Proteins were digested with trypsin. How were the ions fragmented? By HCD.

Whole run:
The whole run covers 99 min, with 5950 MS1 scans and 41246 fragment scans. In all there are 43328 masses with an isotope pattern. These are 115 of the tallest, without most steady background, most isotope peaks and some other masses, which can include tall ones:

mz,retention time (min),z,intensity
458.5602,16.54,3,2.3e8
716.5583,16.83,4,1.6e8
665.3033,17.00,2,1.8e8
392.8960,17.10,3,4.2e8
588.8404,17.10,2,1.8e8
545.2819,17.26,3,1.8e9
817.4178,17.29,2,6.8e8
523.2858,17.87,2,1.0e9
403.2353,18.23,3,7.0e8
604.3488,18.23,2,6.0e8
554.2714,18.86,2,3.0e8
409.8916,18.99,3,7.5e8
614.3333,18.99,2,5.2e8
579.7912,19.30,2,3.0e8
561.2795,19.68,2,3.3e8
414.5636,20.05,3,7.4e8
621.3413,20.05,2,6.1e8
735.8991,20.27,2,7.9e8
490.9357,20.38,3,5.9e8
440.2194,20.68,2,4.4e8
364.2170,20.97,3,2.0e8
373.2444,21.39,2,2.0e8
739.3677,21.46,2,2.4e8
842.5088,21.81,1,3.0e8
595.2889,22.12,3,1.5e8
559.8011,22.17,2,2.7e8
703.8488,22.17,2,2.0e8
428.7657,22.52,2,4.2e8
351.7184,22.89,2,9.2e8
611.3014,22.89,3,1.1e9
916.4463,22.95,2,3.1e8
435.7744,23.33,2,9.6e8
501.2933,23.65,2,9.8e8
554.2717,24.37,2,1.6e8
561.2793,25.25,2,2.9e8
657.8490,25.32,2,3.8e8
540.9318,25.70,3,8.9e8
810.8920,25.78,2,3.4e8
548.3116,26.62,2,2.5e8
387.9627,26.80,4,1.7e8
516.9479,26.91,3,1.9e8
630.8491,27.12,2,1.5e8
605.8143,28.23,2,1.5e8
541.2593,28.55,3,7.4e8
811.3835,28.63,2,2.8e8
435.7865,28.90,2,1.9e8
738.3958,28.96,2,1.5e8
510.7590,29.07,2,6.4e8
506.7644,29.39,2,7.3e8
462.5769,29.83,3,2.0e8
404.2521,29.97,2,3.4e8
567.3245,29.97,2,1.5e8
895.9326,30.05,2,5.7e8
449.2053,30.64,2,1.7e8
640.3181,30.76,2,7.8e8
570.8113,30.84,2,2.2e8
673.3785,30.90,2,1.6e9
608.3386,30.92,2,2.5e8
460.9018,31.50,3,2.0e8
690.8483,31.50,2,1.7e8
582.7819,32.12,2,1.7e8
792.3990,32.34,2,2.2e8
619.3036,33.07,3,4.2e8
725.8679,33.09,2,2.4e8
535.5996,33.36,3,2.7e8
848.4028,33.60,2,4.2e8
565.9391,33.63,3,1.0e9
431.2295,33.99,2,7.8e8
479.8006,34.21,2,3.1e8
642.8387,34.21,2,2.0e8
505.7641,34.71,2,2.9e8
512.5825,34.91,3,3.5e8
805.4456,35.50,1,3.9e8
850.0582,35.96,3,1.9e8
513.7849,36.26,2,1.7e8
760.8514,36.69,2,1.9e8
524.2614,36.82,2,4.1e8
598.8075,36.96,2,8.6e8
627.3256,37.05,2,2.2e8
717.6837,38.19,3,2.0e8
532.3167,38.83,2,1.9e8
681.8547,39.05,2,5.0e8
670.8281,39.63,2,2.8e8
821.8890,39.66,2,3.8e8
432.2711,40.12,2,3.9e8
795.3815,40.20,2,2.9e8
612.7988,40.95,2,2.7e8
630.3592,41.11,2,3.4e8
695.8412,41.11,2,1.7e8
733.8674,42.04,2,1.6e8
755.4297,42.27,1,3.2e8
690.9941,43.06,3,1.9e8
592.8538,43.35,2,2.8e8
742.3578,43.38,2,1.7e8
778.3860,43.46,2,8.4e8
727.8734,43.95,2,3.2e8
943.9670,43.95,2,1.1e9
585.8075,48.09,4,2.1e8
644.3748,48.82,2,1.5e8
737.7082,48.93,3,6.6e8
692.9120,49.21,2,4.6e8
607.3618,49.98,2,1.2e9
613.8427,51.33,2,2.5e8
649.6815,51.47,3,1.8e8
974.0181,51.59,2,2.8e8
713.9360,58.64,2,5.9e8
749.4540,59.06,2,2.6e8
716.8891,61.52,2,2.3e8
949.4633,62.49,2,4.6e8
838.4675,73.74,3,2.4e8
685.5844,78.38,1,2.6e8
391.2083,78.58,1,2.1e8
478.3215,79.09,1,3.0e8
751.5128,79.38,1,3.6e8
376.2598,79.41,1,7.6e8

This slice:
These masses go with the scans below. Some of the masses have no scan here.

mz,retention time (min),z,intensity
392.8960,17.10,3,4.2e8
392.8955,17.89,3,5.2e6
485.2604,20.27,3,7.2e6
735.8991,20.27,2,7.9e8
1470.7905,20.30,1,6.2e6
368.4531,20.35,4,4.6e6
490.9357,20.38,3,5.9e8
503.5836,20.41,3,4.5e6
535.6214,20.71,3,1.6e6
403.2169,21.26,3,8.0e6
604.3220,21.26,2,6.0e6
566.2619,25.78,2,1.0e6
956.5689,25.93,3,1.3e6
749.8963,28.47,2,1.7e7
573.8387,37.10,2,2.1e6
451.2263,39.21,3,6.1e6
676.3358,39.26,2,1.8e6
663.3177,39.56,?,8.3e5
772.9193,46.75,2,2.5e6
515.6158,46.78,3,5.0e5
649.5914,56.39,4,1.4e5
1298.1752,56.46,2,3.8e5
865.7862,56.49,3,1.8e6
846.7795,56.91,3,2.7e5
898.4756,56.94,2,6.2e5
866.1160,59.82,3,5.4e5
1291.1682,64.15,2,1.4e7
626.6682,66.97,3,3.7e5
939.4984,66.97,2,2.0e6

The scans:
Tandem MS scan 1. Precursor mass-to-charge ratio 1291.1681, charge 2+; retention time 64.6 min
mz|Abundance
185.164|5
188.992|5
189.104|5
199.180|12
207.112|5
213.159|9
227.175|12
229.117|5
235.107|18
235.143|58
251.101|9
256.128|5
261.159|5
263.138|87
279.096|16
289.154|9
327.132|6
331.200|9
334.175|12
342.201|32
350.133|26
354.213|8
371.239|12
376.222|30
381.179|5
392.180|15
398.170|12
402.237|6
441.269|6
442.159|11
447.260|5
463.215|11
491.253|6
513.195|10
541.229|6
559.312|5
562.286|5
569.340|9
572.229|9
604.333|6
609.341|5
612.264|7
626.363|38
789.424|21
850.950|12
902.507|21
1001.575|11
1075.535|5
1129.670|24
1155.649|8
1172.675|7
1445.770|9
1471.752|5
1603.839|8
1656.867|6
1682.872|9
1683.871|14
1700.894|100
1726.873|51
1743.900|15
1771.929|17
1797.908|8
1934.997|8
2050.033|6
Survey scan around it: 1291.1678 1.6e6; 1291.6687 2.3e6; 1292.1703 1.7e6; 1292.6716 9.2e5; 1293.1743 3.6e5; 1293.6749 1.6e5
Peptide call: unassigned

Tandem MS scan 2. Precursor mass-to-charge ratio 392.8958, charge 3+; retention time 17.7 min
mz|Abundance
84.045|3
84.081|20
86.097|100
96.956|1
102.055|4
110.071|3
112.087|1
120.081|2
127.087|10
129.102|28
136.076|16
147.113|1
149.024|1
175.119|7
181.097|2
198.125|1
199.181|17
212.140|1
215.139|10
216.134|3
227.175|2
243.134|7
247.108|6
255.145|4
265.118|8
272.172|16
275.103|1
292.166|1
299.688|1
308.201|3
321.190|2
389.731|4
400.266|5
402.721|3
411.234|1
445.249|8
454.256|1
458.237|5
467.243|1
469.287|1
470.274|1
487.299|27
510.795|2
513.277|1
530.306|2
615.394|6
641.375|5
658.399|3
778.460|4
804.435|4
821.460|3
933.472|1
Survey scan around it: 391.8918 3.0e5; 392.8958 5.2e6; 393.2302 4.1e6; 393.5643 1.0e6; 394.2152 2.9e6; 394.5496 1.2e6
Peptide call: unassigned

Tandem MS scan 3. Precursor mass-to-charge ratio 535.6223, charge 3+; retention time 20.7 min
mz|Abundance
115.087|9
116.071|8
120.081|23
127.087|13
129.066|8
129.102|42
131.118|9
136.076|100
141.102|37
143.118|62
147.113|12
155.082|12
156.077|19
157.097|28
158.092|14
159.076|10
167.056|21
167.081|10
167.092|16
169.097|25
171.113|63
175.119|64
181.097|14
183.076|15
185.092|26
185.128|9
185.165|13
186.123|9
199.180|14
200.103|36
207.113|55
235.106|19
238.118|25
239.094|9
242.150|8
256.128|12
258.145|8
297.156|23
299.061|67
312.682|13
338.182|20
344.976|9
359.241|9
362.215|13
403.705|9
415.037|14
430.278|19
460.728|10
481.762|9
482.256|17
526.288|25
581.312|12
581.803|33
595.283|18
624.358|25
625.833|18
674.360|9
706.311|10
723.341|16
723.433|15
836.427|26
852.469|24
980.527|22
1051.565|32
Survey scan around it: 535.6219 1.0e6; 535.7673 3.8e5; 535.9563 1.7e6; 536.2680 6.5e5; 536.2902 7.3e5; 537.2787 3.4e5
Peptide call: VASPAQAQEVH[+57.0215]AALR, high
Ions assigned:
- y1, 175.12
- b2, 171.11
- a2, 143.12
- y10-NH3^2, 581.80
- y9, 1051.57
- ASP-H2O internal, 238.12
- y5, 624.36
- y9^2, 526.29
- y7, 852.47
- PAQ internal, 297.16
- y8, 980.53
- y4, 430.28
- y11^2, 625.83
- y8-NH3^2, 482.26
- y6, 723.43
- y1-NH3, 158.09
- y6^2, 362.22
- y5^2, 312.68
- y10-H2O^2, 581.31
- ASP internal, 256.13
- y3, 359.24
- y12^2, 674.36
- y8-H2O^2, 481.76
- b3, 258.15

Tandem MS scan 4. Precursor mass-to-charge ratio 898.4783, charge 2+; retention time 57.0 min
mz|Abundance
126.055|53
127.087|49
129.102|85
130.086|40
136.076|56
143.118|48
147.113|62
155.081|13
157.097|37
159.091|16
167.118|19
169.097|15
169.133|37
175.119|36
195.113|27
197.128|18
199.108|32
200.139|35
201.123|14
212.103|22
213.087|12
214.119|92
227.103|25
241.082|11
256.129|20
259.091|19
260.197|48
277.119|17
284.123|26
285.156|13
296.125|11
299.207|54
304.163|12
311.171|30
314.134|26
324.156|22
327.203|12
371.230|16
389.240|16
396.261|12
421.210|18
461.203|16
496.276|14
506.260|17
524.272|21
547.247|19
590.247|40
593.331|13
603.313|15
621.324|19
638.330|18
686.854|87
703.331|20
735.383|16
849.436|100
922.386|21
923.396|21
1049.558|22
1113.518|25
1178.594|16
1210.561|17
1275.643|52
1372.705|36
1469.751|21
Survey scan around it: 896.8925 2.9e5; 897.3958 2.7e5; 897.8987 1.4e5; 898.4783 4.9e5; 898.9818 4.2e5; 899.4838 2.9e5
Peptide call: VGGIPPPESLPSFEEIK, very high
Ions assigned:
- y7, 849.44
- b3, 214.12
- y12^2, 686.85
- a2, 129.10
- y1, 147.11
- a4, 299.21
- y11, 1275.64
- y2, 260.20
- y1-NH3, 130.09
- PSFEE internal, 590.25
- b2, 157.10
- y12, 1372.71
- PE-CO internal, 199.11
- PP internal, 195.11
- PES internal, 314.13
- PE internal, 227.10
- y9, 1049.56
- PPE internal, 324.16
- y13, 1469.75
- PPESL internal, 524.27
- PSFEEI internal, 703.33
- EE internal, 259.09
- PP-CO internal, 167.12
- PPPESL internal, 621.32
- PPPE internal, 421.21
- y11^2, 638.33
- FE internal, 277.12
- y3-H2O, 371.23
- PSFE internal, 461.20
- y13^2, 735.38
- y3, 389.24
- y10, 1178.59
- SL internal, 201.12
- b4, 327.20
- PES-H2O internal, 296.13
- EE-H2O internal, 241.08

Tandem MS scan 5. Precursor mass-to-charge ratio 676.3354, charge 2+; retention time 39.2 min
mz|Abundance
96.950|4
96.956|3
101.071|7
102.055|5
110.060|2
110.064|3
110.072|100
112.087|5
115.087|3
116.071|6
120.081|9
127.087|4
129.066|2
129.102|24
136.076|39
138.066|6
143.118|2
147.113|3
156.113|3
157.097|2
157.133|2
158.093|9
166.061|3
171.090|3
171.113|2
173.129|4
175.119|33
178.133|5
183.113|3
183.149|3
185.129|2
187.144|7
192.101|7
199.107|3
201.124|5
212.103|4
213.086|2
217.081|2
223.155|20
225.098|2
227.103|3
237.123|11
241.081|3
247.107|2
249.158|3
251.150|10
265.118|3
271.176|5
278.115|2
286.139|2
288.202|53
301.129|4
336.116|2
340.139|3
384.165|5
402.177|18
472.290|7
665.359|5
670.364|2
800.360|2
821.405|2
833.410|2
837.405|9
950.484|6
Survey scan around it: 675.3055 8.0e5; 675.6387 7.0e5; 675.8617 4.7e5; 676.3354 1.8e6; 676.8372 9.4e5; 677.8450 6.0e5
Peptide call: TYHIGDYVDIR, very high
Ions assigned:
- Imm-H, 110.07
- y2, 288.20
- Imm-Y, 136.08
- y1, 175.12
- HI-CO internal, 223.16
- b3, 402.18
- a2, 237.12
- HI internal, 251.15
- y1-NH3, 158.09
- y7, 837.41
- y8, 950.48
- y5, 665.36
- y2-NH3, 271.18
- Imm-R-NH3, 112.09
- b3-H2O, 384.17
- YH internal, 301.13
- b2, 265.12
- GDY internal, 336.12
- b2-H2O, 247.11
- IG-CO internal, 143.12
- IGD internal, 286.14
- IG internal, 171.11

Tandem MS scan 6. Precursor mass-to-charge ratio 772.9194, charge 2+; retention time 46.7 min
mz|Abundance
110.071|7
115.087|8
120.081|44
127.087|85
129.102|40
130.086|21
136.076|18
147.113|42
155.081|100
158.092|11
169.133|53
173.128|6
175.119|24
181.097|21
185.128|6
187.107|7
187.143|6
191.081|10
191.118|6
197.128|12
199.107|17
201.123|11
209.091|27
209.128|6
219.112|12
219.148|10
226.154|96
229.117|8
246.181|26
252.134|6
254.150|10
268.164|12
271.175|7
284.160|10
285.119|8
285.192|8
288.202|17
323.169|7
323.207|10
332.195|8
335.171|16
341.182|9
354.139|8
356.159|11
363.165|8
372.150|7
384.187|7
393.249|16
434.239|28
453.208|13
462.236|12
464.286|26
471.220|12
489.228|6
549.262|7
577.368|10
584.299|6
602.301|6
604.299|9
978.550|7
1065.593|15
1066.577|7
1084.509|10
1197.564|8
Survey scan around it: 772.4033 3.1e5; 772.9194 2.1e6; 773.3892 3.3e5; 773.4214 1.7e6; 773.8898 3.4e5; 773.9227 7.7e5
Peptide call: EPGPVSGGSTVIAFVK, high
Ions assigned:
- Imm-F, 120.08
- y1, 147.11
- y1-H2O, 129.10
- b2-H2O, 209.09
- y2, 246.18
- y4, 464.29
- y1-NH3, 130.09
- a2, 199.11
- y3, 393.25
- y11, 1065.59
- b5-H2O, 462.24
- y5, 577.37
- GPV internal, 254.15
- PVS internal, 284.16
- GPVS internal, 341.18
- IAF internal, 332.20
- b4-H2O, 363.17
- b6-H2O, 549.26
- PGP internal, 252.13

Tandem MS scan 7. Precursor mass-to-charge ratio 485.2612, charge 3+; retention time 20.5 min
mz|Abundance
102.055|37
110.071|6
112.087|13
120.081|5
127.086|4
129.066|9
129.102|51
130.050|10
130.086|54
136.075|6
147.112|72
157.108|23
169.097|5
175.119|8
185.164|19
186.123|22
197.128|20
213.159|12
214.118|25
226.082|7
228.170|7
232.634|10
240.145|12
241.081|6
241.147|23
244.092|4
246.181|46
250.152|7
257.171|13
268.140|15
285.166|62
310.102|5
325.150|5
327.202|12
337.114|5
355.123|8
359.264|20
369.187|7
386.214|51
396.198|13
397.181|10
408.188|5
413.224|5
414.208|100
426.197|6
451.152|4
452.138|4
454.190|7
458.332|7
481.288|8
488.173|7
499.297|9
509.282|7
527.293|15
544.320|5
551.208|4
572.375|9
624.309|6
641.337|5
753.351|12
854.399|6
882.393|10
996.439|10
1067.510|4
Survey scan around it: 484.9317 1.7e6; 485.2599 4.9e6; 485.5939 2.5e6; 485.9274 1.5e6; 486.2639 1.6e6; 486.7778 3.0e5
Peptide call: RQEIN[-17.0265]EENVIVK, low
Ions assigned:
- b3, 414.21
- y1, 147.11
- b2, 285.17
- y1-NH3, 130.09
- a3, 386.21
- y1-H2O, 129.10
- y2, 246.18
- Imm-E, 102.06
- NV internal, 214.12
- NV-CO internal, 186.12
- y3, 359.26
- VI-CO internal, 185.16
- b4, 527.29
- b2-NH3, 268.14
- b3-H2O, 396.20
- Imm-R-NH3, 112.09
- a2, 257.17
- NVI internal, 327.20
- VI internal, 213.16
- b6, 753.35
- b8, 996.44
- b3-NH3, 397.18
- b7, 882.39
- y5, 572.38
- a4, 499.30
- y2-H2O, 228.17
- y4, 458.33
- EN-H2O internal, 226.08
- b4-H2O, 509.28
- b5, 624.31
- a7, 854.40
- EN internal, 244.09

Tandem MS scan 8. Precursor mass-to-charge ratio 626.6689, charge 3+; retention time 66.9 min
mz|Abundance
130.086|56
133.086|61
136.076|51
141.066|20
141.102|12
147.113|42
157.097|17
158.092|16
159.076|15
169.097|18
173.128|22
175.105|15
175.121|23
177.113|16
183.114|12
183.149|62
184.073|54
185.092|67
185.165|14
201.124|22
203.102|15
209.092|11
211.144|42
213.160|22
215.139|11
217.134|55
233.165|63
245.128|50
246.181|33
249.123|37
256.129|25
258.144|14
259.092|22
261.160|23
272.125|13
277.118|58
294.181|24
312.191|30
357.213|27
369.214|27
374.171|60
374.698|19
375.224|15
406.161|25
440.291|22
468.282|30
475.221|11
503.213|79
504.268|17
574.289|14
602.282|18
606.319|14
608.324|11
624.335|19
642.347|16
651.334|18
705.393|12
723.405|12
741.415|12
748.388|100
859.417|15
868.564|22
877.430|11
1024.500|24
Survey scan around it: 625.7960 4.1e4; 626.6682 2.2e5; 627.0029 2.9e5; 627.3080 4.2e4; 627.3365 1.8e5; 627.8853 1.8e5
Peptide call: TTAPLTGVIFEPFEEVK, very high
Ions assigned:
- y6, 748.39
- EPFE internal, 503.21
- b2-H2O, 185.09
- FEP internal, 374.17
- y1-NH3, 130.09
- y1, 147.11
- y2, 246.18
- PLTGV internal, 468.28
- PLT internal, 312.19
- PLTG internal, 369.21
- y3-H2O, 357.21
- b3-H2O, 256.13
- FEE internal, 406.16
- PLT-H2O internal, 294.18
- y8, 1024.50
- y6^2, 374.70
- b7-H2O, 624.34
- y5, 651.33
- PFEEV internal, 602.28
- y4, 504.27
- b7, 642.35
- y3, 375.22
- b2, 203.10
- a2, 175.11
- y7-H2O, 859.42
- TGV internal, 258.14
- b8-H2O, 723.41
- b8, 741.42
- y7, 877.43

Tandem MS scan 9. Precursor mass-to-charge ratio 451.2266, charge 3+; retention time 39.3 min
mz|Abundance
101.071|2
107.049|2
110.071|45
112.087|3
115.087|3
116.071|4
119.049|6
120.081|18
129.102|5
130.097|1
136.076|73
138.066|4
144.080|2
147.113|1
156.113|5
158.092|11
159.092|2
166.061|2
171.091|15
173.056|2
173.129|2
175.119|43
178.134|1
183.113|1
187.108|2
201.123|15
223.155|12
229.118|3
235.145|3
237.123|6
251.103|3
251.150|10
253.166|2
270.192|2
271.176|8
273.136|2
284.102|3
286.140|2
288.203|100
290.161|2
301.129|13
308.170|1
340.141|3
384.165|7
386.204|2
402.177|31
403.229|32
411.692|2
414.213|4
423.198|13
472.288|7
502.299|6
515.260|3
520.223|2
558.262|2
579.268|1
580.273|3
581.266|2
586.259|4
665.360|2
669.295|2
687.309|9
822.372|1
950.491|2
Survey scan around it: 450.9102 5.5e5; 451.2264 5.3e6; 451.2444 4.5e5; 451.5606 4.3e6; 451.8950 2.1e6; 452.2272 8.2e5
The same neutral mass as scan 5, in a different charge state and at about the same time. The peaks in common include scan 5's b3, y1, y2, y5 and y8.
Peptide call: TYHIGDYVDIR, very high
Ions assigned:
- y2, 288.20
- Imm-Y, 136.08
- Imm-H, 110.07
- y1, 175.12
- y3, 403.23
- b3, 402.18
- DI-CO internal, 201.12
- HIGD internal, 423.20
- YH internal, 301.13
- HI-CO internal, 223.16
- y1-NH3, 158.09
- HI internal, 251.15
- b6, 687.31
- y2-NH3, 271.18
- b3-H2O, 384.17
- y4, 502.30
- a2, 237.12
- YHI internal, 414.21
- Imm-R-NH3, 112.09
- b4, 515.26
- DI internal, 229.12
- b10-H2O^2, 580.27
- YH-CO internal, 273.14
- GD internal, 173.06
- y3-NH3, 386.20
- b6-H2O, 669.30
- y5, 665.36
- y2-H2O, 270.19
- IGD internal, 286.14
- y8, 950.49
- HIG internal, 308.17

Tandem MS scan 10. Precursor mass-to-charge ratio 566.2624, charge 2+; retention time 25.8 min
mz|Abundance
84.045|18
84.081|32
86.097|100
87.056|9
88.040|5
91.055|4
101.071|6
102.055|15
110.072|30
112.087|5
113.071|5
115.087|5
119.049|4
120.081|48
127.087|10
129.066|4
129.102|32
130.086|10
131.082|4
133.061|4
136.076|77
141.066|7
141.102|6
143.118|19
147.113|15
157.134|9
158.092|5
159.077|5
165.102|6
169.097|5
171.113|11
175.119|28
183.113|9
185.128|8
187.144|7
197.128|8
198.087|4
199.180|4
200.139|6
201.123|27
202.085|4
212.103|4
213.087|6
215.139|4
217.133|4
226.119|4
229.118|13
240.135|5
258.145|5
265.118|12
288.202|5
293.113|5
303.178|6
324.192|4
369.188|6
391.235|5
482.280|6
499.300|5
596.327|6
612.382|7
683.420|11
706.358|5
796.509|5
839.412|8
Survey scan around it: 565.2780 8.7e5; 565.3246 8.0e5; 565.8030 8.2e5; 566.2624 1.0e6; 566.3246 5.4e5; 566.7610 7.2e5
Peptide call: YENENGHIR, moderate
Ions assigned:
- Imm-L/I, 86.10
- Imm-Y, 136.08
- Imm-H, 110.07
- y1, 175.12
- Imm-E-H2O, 84.05
- Imm-E, 102.06
- a2, 265.12
- Imm-N, 87.06
- y7, 839.41
- y5, 596.33
- y4, 482.28
- b2, 293.11
- y2, 288.20
- y1-NH3, 158.09
- Imm-R-NH3, 112.09

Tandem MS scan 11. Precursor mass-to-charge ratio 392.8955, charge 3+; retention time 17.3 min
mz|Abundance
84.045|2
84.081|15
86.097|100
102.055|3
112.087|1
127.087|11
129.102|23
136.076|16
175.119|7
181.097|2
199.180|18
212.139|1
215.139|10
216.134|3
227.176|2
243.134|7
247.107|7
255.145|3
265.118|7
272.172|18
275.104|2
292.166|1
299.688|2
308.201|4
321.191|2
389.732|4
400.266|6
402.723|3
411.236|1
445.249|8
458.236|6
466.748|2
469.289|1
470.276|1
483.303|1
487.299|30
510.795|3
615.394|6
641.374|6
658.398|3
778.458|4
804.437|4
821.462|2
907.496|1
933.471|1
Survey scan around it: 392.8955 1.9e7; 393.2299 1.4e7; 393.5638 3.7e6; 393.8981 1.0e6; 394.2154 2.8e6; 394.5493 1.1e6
Peptide call: none found

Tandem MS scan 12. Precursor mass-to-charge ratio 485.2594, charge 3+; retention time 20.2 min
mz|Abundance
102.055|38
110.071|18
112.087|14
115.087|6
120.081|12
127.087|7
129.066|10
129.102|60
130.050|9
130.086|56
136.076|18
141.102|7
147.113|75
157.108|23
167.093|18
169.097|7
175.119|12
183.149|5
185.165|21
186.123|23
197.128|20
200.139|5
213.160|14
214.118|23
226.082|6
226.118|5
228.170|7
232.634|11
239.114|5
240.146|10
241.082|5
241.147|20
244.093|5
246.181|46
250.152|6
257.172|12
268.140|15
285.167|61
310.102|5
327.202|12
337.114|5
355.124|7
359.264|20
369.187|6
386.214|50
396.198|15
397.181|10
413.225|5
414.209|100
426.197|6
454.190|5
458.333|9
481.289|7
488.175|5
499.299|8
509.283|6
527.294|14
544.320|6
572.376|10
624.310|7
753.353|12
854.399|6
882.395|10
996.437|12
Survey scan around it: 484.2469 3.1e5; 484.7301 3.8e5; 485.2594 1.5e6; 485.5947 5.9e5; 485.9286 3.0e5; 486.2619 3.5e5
Peptide call: unidentified

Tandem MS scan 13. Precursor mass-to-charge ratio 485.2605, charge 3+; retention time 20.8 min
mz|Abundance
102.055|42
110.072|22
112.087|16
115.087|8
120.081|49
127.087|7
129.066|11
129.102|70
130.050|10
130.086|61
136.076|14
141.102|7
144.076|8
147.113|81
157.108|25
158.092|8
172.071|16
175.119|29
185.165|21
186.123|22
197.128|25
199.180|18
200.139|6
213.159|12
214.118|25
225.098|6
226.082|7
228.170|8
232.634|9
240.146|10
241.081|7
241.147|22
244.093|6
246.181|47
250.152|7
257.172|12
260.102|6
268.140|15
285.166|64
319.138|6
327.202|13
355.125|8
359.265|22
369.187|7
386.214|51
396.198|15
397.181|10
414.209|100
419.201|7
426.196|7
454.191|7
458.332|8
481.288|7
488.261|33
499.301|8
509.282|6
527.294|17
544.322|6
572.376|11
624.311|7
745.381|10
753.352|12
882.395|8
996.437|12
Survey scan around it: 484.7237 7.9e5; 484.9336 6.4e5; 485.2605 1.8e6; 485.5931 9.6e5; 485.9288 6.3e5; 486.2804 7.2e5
Peptide call: RQEIN[-17.0265]EENVIVK, moderate
Ions assigned:
- b3, 414.21
- y1, 147.11
- y1-H2O, 129.10
- b2, 285.17
- y1-NH3, 130.09
- a3, 386.21
- y2, 246.18
- Imm-E, 102.06
- NV internal, 214.12
- NV-CO internal, 186.12
- y3, 359.27
- VI-CO internal, 185.17
- b4, 527.29
- Imm-R-NH3, 112.09
- b3-H2O, 396.20
- b2-NH3, 268.14
- NVI internal, 327.20
- VI internal, 213.16
- a2, 257.17
- b6, 753.35
- b8, 996.44
- y5, 572.38
- b3-NH3, 397.18
- y4, 458.33
- b7, 882.40
- a4, 499.30
- y2-H2O, 228.17
- EN-H2O internal, 226.08
- b5, 624.31
- EN internal, 244.09
- b4-H2O, 509.28

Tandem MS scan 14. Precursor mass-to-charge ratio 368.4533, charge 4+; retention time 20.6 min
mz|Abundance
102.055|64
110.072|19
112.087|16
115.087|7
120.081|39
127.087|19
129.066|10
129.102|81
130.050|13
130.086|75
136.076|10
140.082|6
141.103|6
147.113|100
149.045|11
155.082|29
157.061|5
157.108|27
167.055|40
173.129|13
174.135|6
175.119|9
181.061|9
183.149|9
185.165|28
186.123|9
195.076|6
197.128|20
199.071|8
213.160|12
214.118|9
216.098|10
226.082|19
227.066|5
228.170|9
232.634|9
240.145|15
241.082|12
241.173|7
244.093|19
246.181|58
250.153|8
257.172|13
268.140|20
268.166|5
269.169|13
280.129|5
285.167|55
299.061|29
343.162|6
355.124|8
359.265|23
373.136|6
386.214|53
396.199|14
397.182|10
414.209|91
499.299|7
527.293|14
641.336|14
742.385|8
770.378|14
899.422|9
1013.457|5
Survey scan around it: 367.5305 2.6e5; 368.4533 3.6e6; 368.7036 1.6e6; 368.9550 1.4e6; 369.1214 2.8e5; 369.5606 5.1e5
Peptide call: RQEINEENVIVK, very high
Ions assigned:
- y1, 147.11
- b3, 414.21
- y1-H2O, 129.10
- y1-NH3, 130.09
- Imm-E, 102.06
- y2, 246.18
- b2, 285.17
- a3, 386.21
- VI-CO internal, 185.17
- y3, 359.27
- b2-NH3, 268.14
- NE internal, 244.09
- NE-H2O internal, 226.08
- Imm-R-NH3, 112.09
- b4, 527.29
- b3-H2O, 396.20
- b5, 641.34
- b6, 770.38
- a2, 257.17
- VI internal, 213.16
- NE-CO internal, 216.10
- b3-NH3, 397.18
- NV internal, 214.12
- b7, 899.42
- NV-CO internal, 186.12
- y2-H2O, 228.17
- NEE-H2O internal, 355.12
- a6, 742.39
- a4, 499.30
- ENV internal, 343.16
- NEE internal, 373.14
- b8, 1013.46

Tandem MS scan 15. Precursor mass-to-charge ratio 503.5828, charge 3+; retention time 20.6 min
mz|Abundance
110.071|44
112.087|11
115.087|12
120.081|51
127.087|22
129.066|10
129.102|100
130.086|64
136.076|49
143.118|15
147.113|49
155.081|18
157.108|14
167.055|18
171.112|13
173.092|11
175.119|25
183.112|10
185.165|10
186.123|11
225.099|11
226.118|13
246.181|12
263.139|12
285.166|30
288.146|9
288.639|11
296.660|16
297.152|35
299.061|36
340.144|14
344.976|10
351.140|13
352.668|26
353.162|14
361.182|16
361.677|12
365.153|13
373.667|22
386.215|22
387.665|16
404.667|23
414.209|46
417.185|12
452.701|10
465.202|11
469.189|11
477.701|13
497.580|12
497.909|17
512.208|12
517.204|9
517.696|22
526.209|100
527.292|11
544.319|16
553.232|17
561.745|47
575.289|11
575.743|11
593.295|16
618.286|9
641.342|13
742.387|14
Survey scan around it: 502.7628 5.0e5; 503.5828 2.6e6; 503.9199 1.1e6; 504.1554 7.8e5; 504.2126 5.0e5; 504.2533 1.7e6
Compared with scan 14, this peptide measures about 37.94 Da heavier. Shared peaks include scan 14's b2, b3, b4, b5, y1 and y2.
Peptide call: RQEINEENVIVK plus a calcium ion in place of two protons (+37.947 Da), site not determined, high
Ions assigned:
- y1-H2O, 129.10
- b8^2, 526.21
- y1-NH3, 130.09
- y1, 147.11
- b3, 414.21
- b2, 285.17
- b6^2, 404.67
- a3, 386.22
- b8-NH3^2, 517.70
- precursor-NH3^3, 497.91
- b5, 641.34
- y2, 246.18
- precursor-H2O^3, 497.58
- b4, 527.29
- Imm-R-NH3, 112.09
- b9^2, 575.74
- b7^2, 469.19
- b8-H2O^2, 517.20

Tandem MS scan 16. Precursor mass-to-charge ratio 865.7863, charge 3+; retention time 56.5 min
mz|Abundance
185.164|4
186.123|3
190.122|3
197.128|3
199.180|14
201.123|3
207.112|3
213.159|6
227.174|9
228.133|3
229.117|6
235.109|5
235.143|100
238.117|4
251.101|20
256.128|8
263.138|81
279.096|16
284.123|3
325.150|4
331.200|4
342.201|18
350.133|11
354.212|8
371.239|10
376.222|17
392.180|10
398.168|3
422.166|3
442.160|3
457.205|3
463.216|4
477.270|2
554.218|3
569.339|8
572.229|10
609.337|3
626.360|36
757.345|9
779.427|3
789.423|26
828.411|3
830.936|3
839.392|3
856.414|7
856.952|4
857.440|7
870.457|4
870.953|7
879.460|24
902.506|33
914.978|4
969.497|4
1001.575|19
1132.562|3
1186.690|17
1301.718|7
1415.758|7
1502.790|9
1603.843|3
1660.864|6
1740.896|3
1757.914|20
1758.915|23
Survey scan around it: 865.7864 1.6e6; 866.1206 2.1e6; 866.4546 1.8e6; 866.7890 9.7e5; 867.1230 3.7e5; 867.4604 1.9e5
Peptide call: YVLLDYAPGTSNDK[+57.0215]VLYGPTPVR, high
Ions assigned:
- a2, 235.14
- b2, 263.14
- y6, 626.36
- y8, 902.51
- y7, 789.42
- y16^2, 879.46
- y16 M+1, 1758.92
- y16, 1757.91
- DY-CO internal, 251.10
- y9, 1001.58
- LLD internal, 342.20
- b3, 376.22
- y10, 1186.69
- DY internal, 279.10
- LL-CO internal, 199.18
- DYA internal, 350.13
- PGTSND internal, 572.23
- y3, 371.24
- LDY internal, 392.18
- LL internal, 227.17
- y13, 1502.79
- y3-NH3, 354.21
- y5, 569.34
- PGT internal, 256.13
- y12, 1415.76
- y16-NH3^2, 870.95
- y11, 1301.72
- y15, 1660.86
- LD internal, 229.12
- VL internal, 213.16
- YA internal, 235.11
- PGT-H2O internal, 238.12
- LDYA internal, 463.22
- y16-H2O^2, 870.46
- VL-CO internal, 185.16
- y17^2, 914.98
- YA-CO internal, 207.11
- y3^2, 186.12
- y16-NH3, 1740.90
- y15^2, 830.94
- y6-NH3, 609.34
- PGTSN internal, 457.21
- y4-NH3^2, 228.13
- y14, 1603.84
- PV internal, 197.13
- LD-CO internal, 201.12

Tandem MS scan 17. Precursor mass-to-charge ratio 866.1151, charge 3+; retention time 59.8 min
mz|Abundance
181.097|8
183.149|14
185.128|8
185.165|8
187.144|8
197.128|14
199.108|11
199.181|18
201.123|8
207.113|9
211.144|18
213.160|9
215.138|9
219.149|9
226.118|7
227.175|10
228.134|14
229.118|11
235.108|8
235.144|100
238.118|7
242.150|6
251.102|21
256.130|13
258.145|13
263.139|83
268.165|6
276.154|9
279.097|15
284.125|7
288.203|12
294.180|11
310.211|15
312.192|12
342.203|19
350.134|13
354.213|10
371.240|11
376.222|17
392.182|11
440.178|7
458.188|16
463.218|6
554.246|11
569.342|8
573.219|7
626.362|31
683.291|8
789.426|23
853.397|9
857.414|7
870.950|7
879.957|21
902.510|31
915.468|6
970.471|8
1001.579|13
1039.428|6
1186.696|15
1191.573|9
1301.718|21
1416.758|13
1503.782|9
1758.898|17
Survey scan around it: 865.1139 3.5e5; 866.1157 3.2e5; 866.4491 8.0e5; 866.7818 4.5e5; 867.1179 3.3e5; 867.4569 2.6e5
Against scan 16, the neutral mass is about 0.99 Da heavier. Recurring here: scan 16's b2, b3, y3, y5, y6, y7, y8 and y9. Shifted by that mass, divided by the ion's charge: that scan's y12 to 1416.76, y13 to 1503.78, y16 to 1758.90, y16^2 to 879.96, y17^2 to 915.47.
Peptide call: YVLLDYAPGTSNDK[+58.0055]VLYGPTPVR, moderate
Ions assigned:
- a2, 235.14
- b2, 263.14
- y6, 626.36
- y8, 902.51
- y7, 789.43
- DY-CO internal, 251.10
- y16^2, 879.96
- LLD internal, 342.20
- LL-CO internal, 199.18
- y16, 1758.90
- b3, 376.22
- DY internal, 279.10
- PV internal, 197.13
- y4-NH3^2, 228.13
- y9, 1001.58
- PGT internal, 256.13
- y12, 1416.76
- DYA internal, 350.13
- LD internal, 229.12
- y3, 371.24
- LDY internal, 392.18
- PT internal, 199.11
- LL internal, 227.18
- y3-NH3, 354.21
- VL internal, 213.16
- y13, 1503.78
- YA-CO internal, 207.11
- PT-H2O internal, 181.10
- LD-CO internal, 201.12
- y5, 569.34
- VL-CO internal, 185.17
- YA internal, 235.11
- y16-H2O^2, 870.95
- APG internal, 226.12
- PGT-H2O internal, 238.12
- y17^2, 915.47
- LDYA internal, 463.22

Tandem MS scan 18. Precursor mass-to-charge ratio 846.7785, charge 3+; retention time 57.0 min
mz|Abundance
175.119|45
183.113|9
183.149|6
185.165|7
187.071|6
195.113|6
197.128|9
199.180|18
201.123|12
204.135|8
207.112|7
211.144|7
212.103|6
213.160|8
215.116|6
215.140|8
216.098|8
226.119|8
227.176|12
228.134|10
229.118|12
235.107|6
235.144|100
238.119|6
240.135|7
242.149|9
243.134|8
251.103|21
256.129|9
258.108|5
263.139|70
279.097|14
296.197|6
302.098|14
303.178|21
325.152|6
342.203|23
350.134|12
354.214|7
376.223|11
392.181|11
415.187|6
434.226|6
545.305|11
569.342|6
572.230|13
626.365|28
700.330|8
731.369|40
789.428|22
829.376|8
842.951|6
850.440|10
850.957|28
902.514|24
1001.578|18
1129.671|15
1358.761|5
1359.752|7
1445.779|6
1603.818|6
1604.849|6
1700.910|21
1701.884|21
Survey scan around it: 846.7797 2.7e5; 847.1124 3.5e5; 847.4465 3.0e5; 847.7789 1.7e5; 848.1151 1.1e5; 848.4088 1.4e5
Compared with scan 16, the neutral mass is about 57.02 Da lighter. Shared peaks include scan 16's b2, b3, y5, y6, y7, y8 and y9. Moved by the same mass, divided by the ion's charge: scan 16's y10 to 1129.67, y12 to 1358.76, y13 to 1445.78, y16 to 1700.91, y16^2 to 850.96.
Peptide call: YVLLDYAPGTSNDKVLYGPTPVR, very high
Ions assigned:
- a2, 235.14
- b2, 263.14
- y1, 175.12
- y16^2, 850.96
- y6, 626.37
- y8, 902.51
- LLD internal, 342.20
- y7, 789.43
- y16, 1700.91
- DY-CO internal, 251.10
- LL-CO internal, 199.18
- y9, 1001.58
- y10, 1129.67
- DY internal, 279.10
- PGTSND internal, 572.23
- DYA internal, 350.13
- LD-CO internal, 201.12
- LL internal, 227.18
- LD internal, 229.12
- b3, 376.22
- LDY internal, 392.18
- y4-NH3^2, 228.13
- PGT internal, 256.13
- PV internal, 197.13
- APG internal, 226.12
- VL internal, 213.16
- y3-NH3, 354.21
- YA-CO internal, 207.11
- VL-CO internal, 185.17
- YA internal, 235.11
- y5, 569.34
- y13, 1445.78
- PGT-H2O internal, 238.12
- y12, 1358.76

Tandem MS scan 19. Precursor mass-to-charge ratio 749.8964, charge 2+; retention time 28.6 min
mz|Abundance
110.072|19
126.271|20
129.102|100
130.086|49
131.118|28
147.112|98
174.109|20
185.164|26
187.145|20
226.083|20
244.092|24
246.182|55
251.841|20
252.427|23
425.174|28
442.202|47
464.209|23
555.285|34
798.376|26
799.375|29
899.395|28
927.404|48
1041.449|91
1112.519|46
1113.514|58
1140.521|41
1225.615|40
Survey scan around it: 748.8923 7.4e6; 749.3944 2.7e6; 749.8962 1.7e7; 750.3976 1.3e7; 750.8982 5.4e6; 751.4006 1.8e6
Relative to scan 14, the neutral mass is about 27.99 Da heavier. Recurring here: scan 14's y1 and y2. Moved by the same mass: that scan's b3 to 442.20, b4 to 555.29, b6 to 798.38, b7 to 927.40, b8 to 1041.45.
Peptide call: [+27.9949]-RQEINEENVIVK, high
Ions assigned:
- y1-H2O, 129.10
- y1, 147.11
- b8, 1041.45
- a9 M+1, 1113.51
- y2, 246.18
- y1-NH3, 130.09
- b7, 927.40
- b3, 442.20
- a9, 1112.52
- b9, 1140.52
- b4, 555.29
- b3-NH3, 425.17
- b6, 798.38
- NE internal, 244.09
- b7^2, 464.21
- NE-H2O internal, 226.08

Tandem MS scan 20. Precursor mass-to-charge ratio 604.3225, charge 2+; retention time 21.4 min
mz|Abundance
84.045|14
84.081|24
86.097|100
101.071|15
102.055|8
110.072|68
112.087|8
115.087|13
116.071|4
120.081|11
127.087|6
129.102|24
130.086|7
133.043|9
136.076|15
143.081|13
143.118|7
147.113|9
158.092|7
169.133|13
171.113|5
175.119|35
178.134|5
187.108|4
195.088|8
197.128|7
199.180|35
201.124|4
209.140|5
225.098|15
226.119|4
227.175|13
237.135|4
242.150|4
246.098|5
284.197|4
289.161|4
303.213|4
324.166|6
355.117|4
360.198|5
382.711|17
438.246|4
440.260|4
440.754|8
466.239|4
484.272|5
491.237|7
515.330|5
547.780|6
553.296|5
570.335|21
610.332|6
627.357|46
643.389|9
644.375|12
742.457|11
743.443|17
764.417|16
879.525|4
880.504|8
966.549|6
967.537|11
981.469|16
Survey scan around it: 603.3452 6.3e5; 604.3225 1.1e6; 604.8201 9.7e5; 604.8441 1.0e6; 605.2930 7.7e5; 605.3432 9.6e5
Peptide call: LLGC[+57.0215]HGPLANR, very high
Ions assigned:
- Imm-L/I, 86.10
- Imm-H, 110.07
- y6, 627.36
- y1, 175.12
- a2, 199.18
- y5, 570.34
- y7^2, 382.71
- y9, 981.47
- y7, 764.42
- b2, 227.18
- Imm-C(cam), 133.04
- Imm-R-NH3, 112.09
- HG internal, 195.09
- LG-CO internal, 143.12
- y1-NH3, 158.09
- y9^2, 491.24
- y10^2, 547.78
- y6-NH3, 610.33
- y3, 360.20
- LG internal, 171.11
- GC[+57.0215]H internal, 355.12
- y2, 289.16
- b3, 284.20

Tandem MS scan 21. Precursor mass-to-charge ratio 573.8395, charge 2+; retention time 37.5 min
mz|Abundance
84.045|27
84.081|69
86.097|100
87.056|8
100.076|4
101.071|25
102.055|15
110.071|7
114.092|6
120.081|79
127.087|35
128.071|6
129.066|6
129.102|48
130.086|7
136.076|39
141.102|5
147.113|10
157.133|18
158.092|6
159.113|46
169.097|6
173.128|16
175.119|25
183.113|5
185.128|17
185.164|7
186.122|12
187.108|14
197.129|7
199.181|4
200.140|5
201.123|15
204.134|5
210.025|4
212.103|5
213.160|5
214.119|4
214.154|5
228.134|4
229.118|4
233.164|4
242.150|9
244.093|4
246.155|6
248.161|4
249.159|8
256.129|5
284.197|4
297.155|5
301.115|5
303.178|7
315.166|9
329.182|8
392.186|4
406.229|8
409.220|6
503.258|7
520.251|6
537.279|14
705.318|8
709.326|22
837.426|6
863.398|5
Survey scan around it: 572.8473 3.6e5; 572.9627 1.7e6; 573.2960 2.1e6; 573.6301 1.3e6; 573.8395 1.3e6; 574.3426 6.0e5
Peptide call: SVSLQLISATK, high
Ions assigned:
- Imm-L/I, 86.10
- Imm-K-NH3, 84.08
- y1-H2O, 129.10
- a2, 159.11
- Imm-Q-NH3, 84.05
- Imm-Q, 101.07
- b2, 187.11
- y1, 147.11
- y4, 406.23
- SLQ internal, 329.18
- y1-NH3, 130.09
- b2-H2O, 169.10
- b3-H2O, 256.13
- y2, 248.16

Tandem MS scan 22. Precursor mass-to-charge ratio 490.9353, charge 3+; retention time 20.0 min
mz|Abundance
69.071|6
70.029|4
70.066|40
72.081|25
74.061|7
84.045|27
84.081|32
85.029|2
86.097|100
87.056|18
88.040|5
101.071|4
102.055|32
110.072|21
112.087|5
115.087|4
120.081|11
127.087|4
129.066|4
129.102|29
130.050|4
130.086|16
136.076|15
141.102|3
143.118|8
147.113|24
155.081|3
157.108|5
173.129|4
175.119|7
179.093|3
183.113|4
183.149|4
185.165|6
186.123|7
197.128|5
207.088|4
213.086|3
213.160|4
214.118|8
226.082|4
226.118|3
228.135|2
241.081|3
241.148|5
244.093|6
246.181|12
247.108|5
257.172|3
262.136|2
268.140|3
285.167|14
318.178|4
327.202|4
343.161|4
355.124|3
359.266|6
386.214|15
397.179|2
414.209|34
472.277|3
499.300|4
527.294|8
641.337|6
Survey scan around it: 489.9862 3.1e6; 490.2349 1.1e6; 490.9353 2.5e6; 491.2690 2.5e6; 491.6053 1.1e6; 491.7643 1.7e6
The same neutral mass as scan 14, at another charge. Shared peaks include scan 14's b2, b3, b4, b5, y1, y2 and y3.
Peptide call: RQEINEENVIVK, very high
Ions assigned:
- Imm-L/I, 86.10
- b3, 414.21
- Imm-E, 102.06
- Imm-K-NH3, 84.08
- y1-H2O, 129.10
- Imm-E-H2O, 84.05
- Imm-V, 72.08
- y1, 147.11
- Imm-N, 87.06
- y1-NH3, 130.09
- a3, 386.21
- b2, 285.17
- y2, 246.18
- b4, 527.29
- NV internal, 214.12
- NV-CO internal, 186.12
- y1^2, 74.06
- b5, 641.34
- NE internal, 244.09
- y3, 359.27
- VI-CO internal, 185.17
- Imm-R-NH3, 112.09
- a4, 499.30
- NE-H2O internal, 226.08
- ENV internal, 343.16
- NVI internal, 327.20
- Imm-Q, 101.07
- VI internal, 213.16
- b2-NH3, 268.14
- a2, 257.17
- IN internal, 228.14
- b3-NH3, 397.18

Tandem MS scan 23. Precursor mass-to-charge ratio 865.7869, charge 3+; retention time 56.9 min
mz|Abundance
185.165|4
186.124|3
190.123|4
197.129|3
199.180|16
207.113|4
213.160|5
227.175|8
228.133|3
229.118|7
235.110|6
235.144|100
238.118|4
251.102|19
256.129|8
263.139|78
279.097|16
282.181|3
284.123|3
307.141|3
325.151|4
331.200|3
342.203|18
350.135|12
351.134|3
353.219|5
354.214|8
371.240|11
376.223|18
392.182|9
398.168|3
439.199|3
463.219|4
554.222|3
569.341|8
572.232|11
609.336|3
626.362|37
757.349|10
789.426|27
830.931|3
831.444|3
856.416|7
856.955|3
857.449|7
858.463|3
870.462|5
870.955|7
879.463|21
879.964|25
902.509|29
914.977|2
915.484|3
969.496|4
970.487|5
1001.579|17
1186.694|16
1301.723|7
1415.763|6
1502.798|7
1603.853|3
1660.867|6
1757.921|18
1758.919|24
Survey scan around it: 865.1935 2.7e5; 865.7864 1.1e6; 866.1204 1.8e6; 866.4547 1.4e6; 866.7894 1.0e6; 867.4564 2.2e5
Same precursor as scan 16 and at about the same time. The peaks in common include that scan's y12, y13, y14, y15, y15^2, y16, y16^2 and y17^2.
Peptide call: YVLLDYAPGTSNDK[+57.0215]VLYGPTPVR, high
Ions assigned:
- a2, 235.14
- b2, 263.14
- y6, 626.36
- y8, 902.51
- y7, 789.43
- y16^2 M+1, 879.96
- y16 M+1, 1758.92
- y16^2, 879.46
- DY-CO internal, 251.10
- y16, 1757.92
- LLD internal, 342.20
- b3, 376.22
- y9, 1001.58
- y10, 1186.69
- LL-CO internal, 199.18
- DY internal, 279.10
- DYA internal, 350.14
- y3, 371.24
- PGTSND internal, 572.23
- LDY internal, 392.18
- y3-NH3, 354.21
- PGT internal, 256.13
- LL internal, 227.18
- y5, 569.34
- y16-NH3^2, 870.96
- y11, 1301.72
- LD internal, 229.12
- y13, 1502.80
- y12, 1415.76
- YA internal, 235.11
- y15, 1660.87
- VL internal, 213.16
- y16-H2O^2, 870.46
- LDYA internal, 463.22
- YA-CO internal, 207.11
- VL-CO internal, 185.17
- PGT-H2O internal, 238.12
- y17^2 M+1, 915.48
- y4-NH3^2, 228.13
- PV internal, 197.13
- y6-NH3, 609.34
- y14, 1603.85
- y15^2, 830.93
- y3^2, 186.12
- y17^2, 914.98

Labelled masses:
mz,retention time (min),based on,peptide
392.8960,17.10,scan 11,unassigned
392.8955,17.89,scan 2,unassigned
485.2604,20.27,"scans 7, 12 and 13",RQEIN[-17.0265]EENVIVK (uncertain)
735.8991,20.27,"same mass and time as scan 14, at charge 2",RQEINEENVIVK
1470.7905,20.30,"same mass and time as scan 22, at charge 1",RQEINEENVIVK
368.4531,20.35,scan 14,RQEINEENVIVK
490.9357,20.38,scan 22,RQEINEENVIVK
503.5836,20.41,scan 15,"RQEINEENVIVK, carrying a calcium ion in place of two protons (+37.947 Da) at an undetermined site"
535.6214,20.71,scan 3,VASPAQAQEVH[+57.0215]AALR
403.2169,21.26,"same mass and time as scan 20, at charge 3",LLGC[+57.0215]HGPLANR
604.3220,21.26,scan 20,LLGC[+57.0215]HGPLANR
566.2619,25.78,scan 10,YENENGHIR (uncertain)
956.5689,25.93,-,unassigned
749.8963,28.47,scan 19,[+27.9949]-RQEINEENVIVK
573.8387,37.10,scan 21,SVSLQLISATK
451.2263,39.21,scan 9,TYHIGDYVDIR
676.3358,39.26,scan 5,TYHIGDYVDIR
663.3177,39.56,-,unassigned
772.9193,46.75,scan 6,EPGPVSGGSTVIAFVK
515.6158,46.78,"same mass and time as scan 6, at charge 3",EPGPVSGGSTVIAFVK
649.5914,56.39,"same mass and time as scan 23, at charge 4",YVLLDYAPGTSNDK[+57.0215]VLYGPTPVR
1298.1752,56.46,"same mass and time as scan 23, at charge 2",YVLLDYAPGTSNDK[+57.0215]VLYGPTPVR
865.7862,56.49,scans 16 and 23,YVLLDYAPGTSNDK[+57.0215]VLYGPTPVR
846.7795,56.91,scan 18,YVLLDYAPGTSNDKVLYGPTPVR
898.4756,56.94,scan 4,VGGIPPPESLPSFEEIK
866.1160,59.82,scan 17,YVLLDYAPGTSNDK[+58.0055]VLYGPTPVR (uncertain)
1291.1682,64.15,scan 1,unassigned
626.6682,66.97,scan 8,TTAPLTGVIFEPFEEVK
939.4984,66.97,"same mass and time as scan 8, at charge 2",TTAPLTGVIFEPFEEVK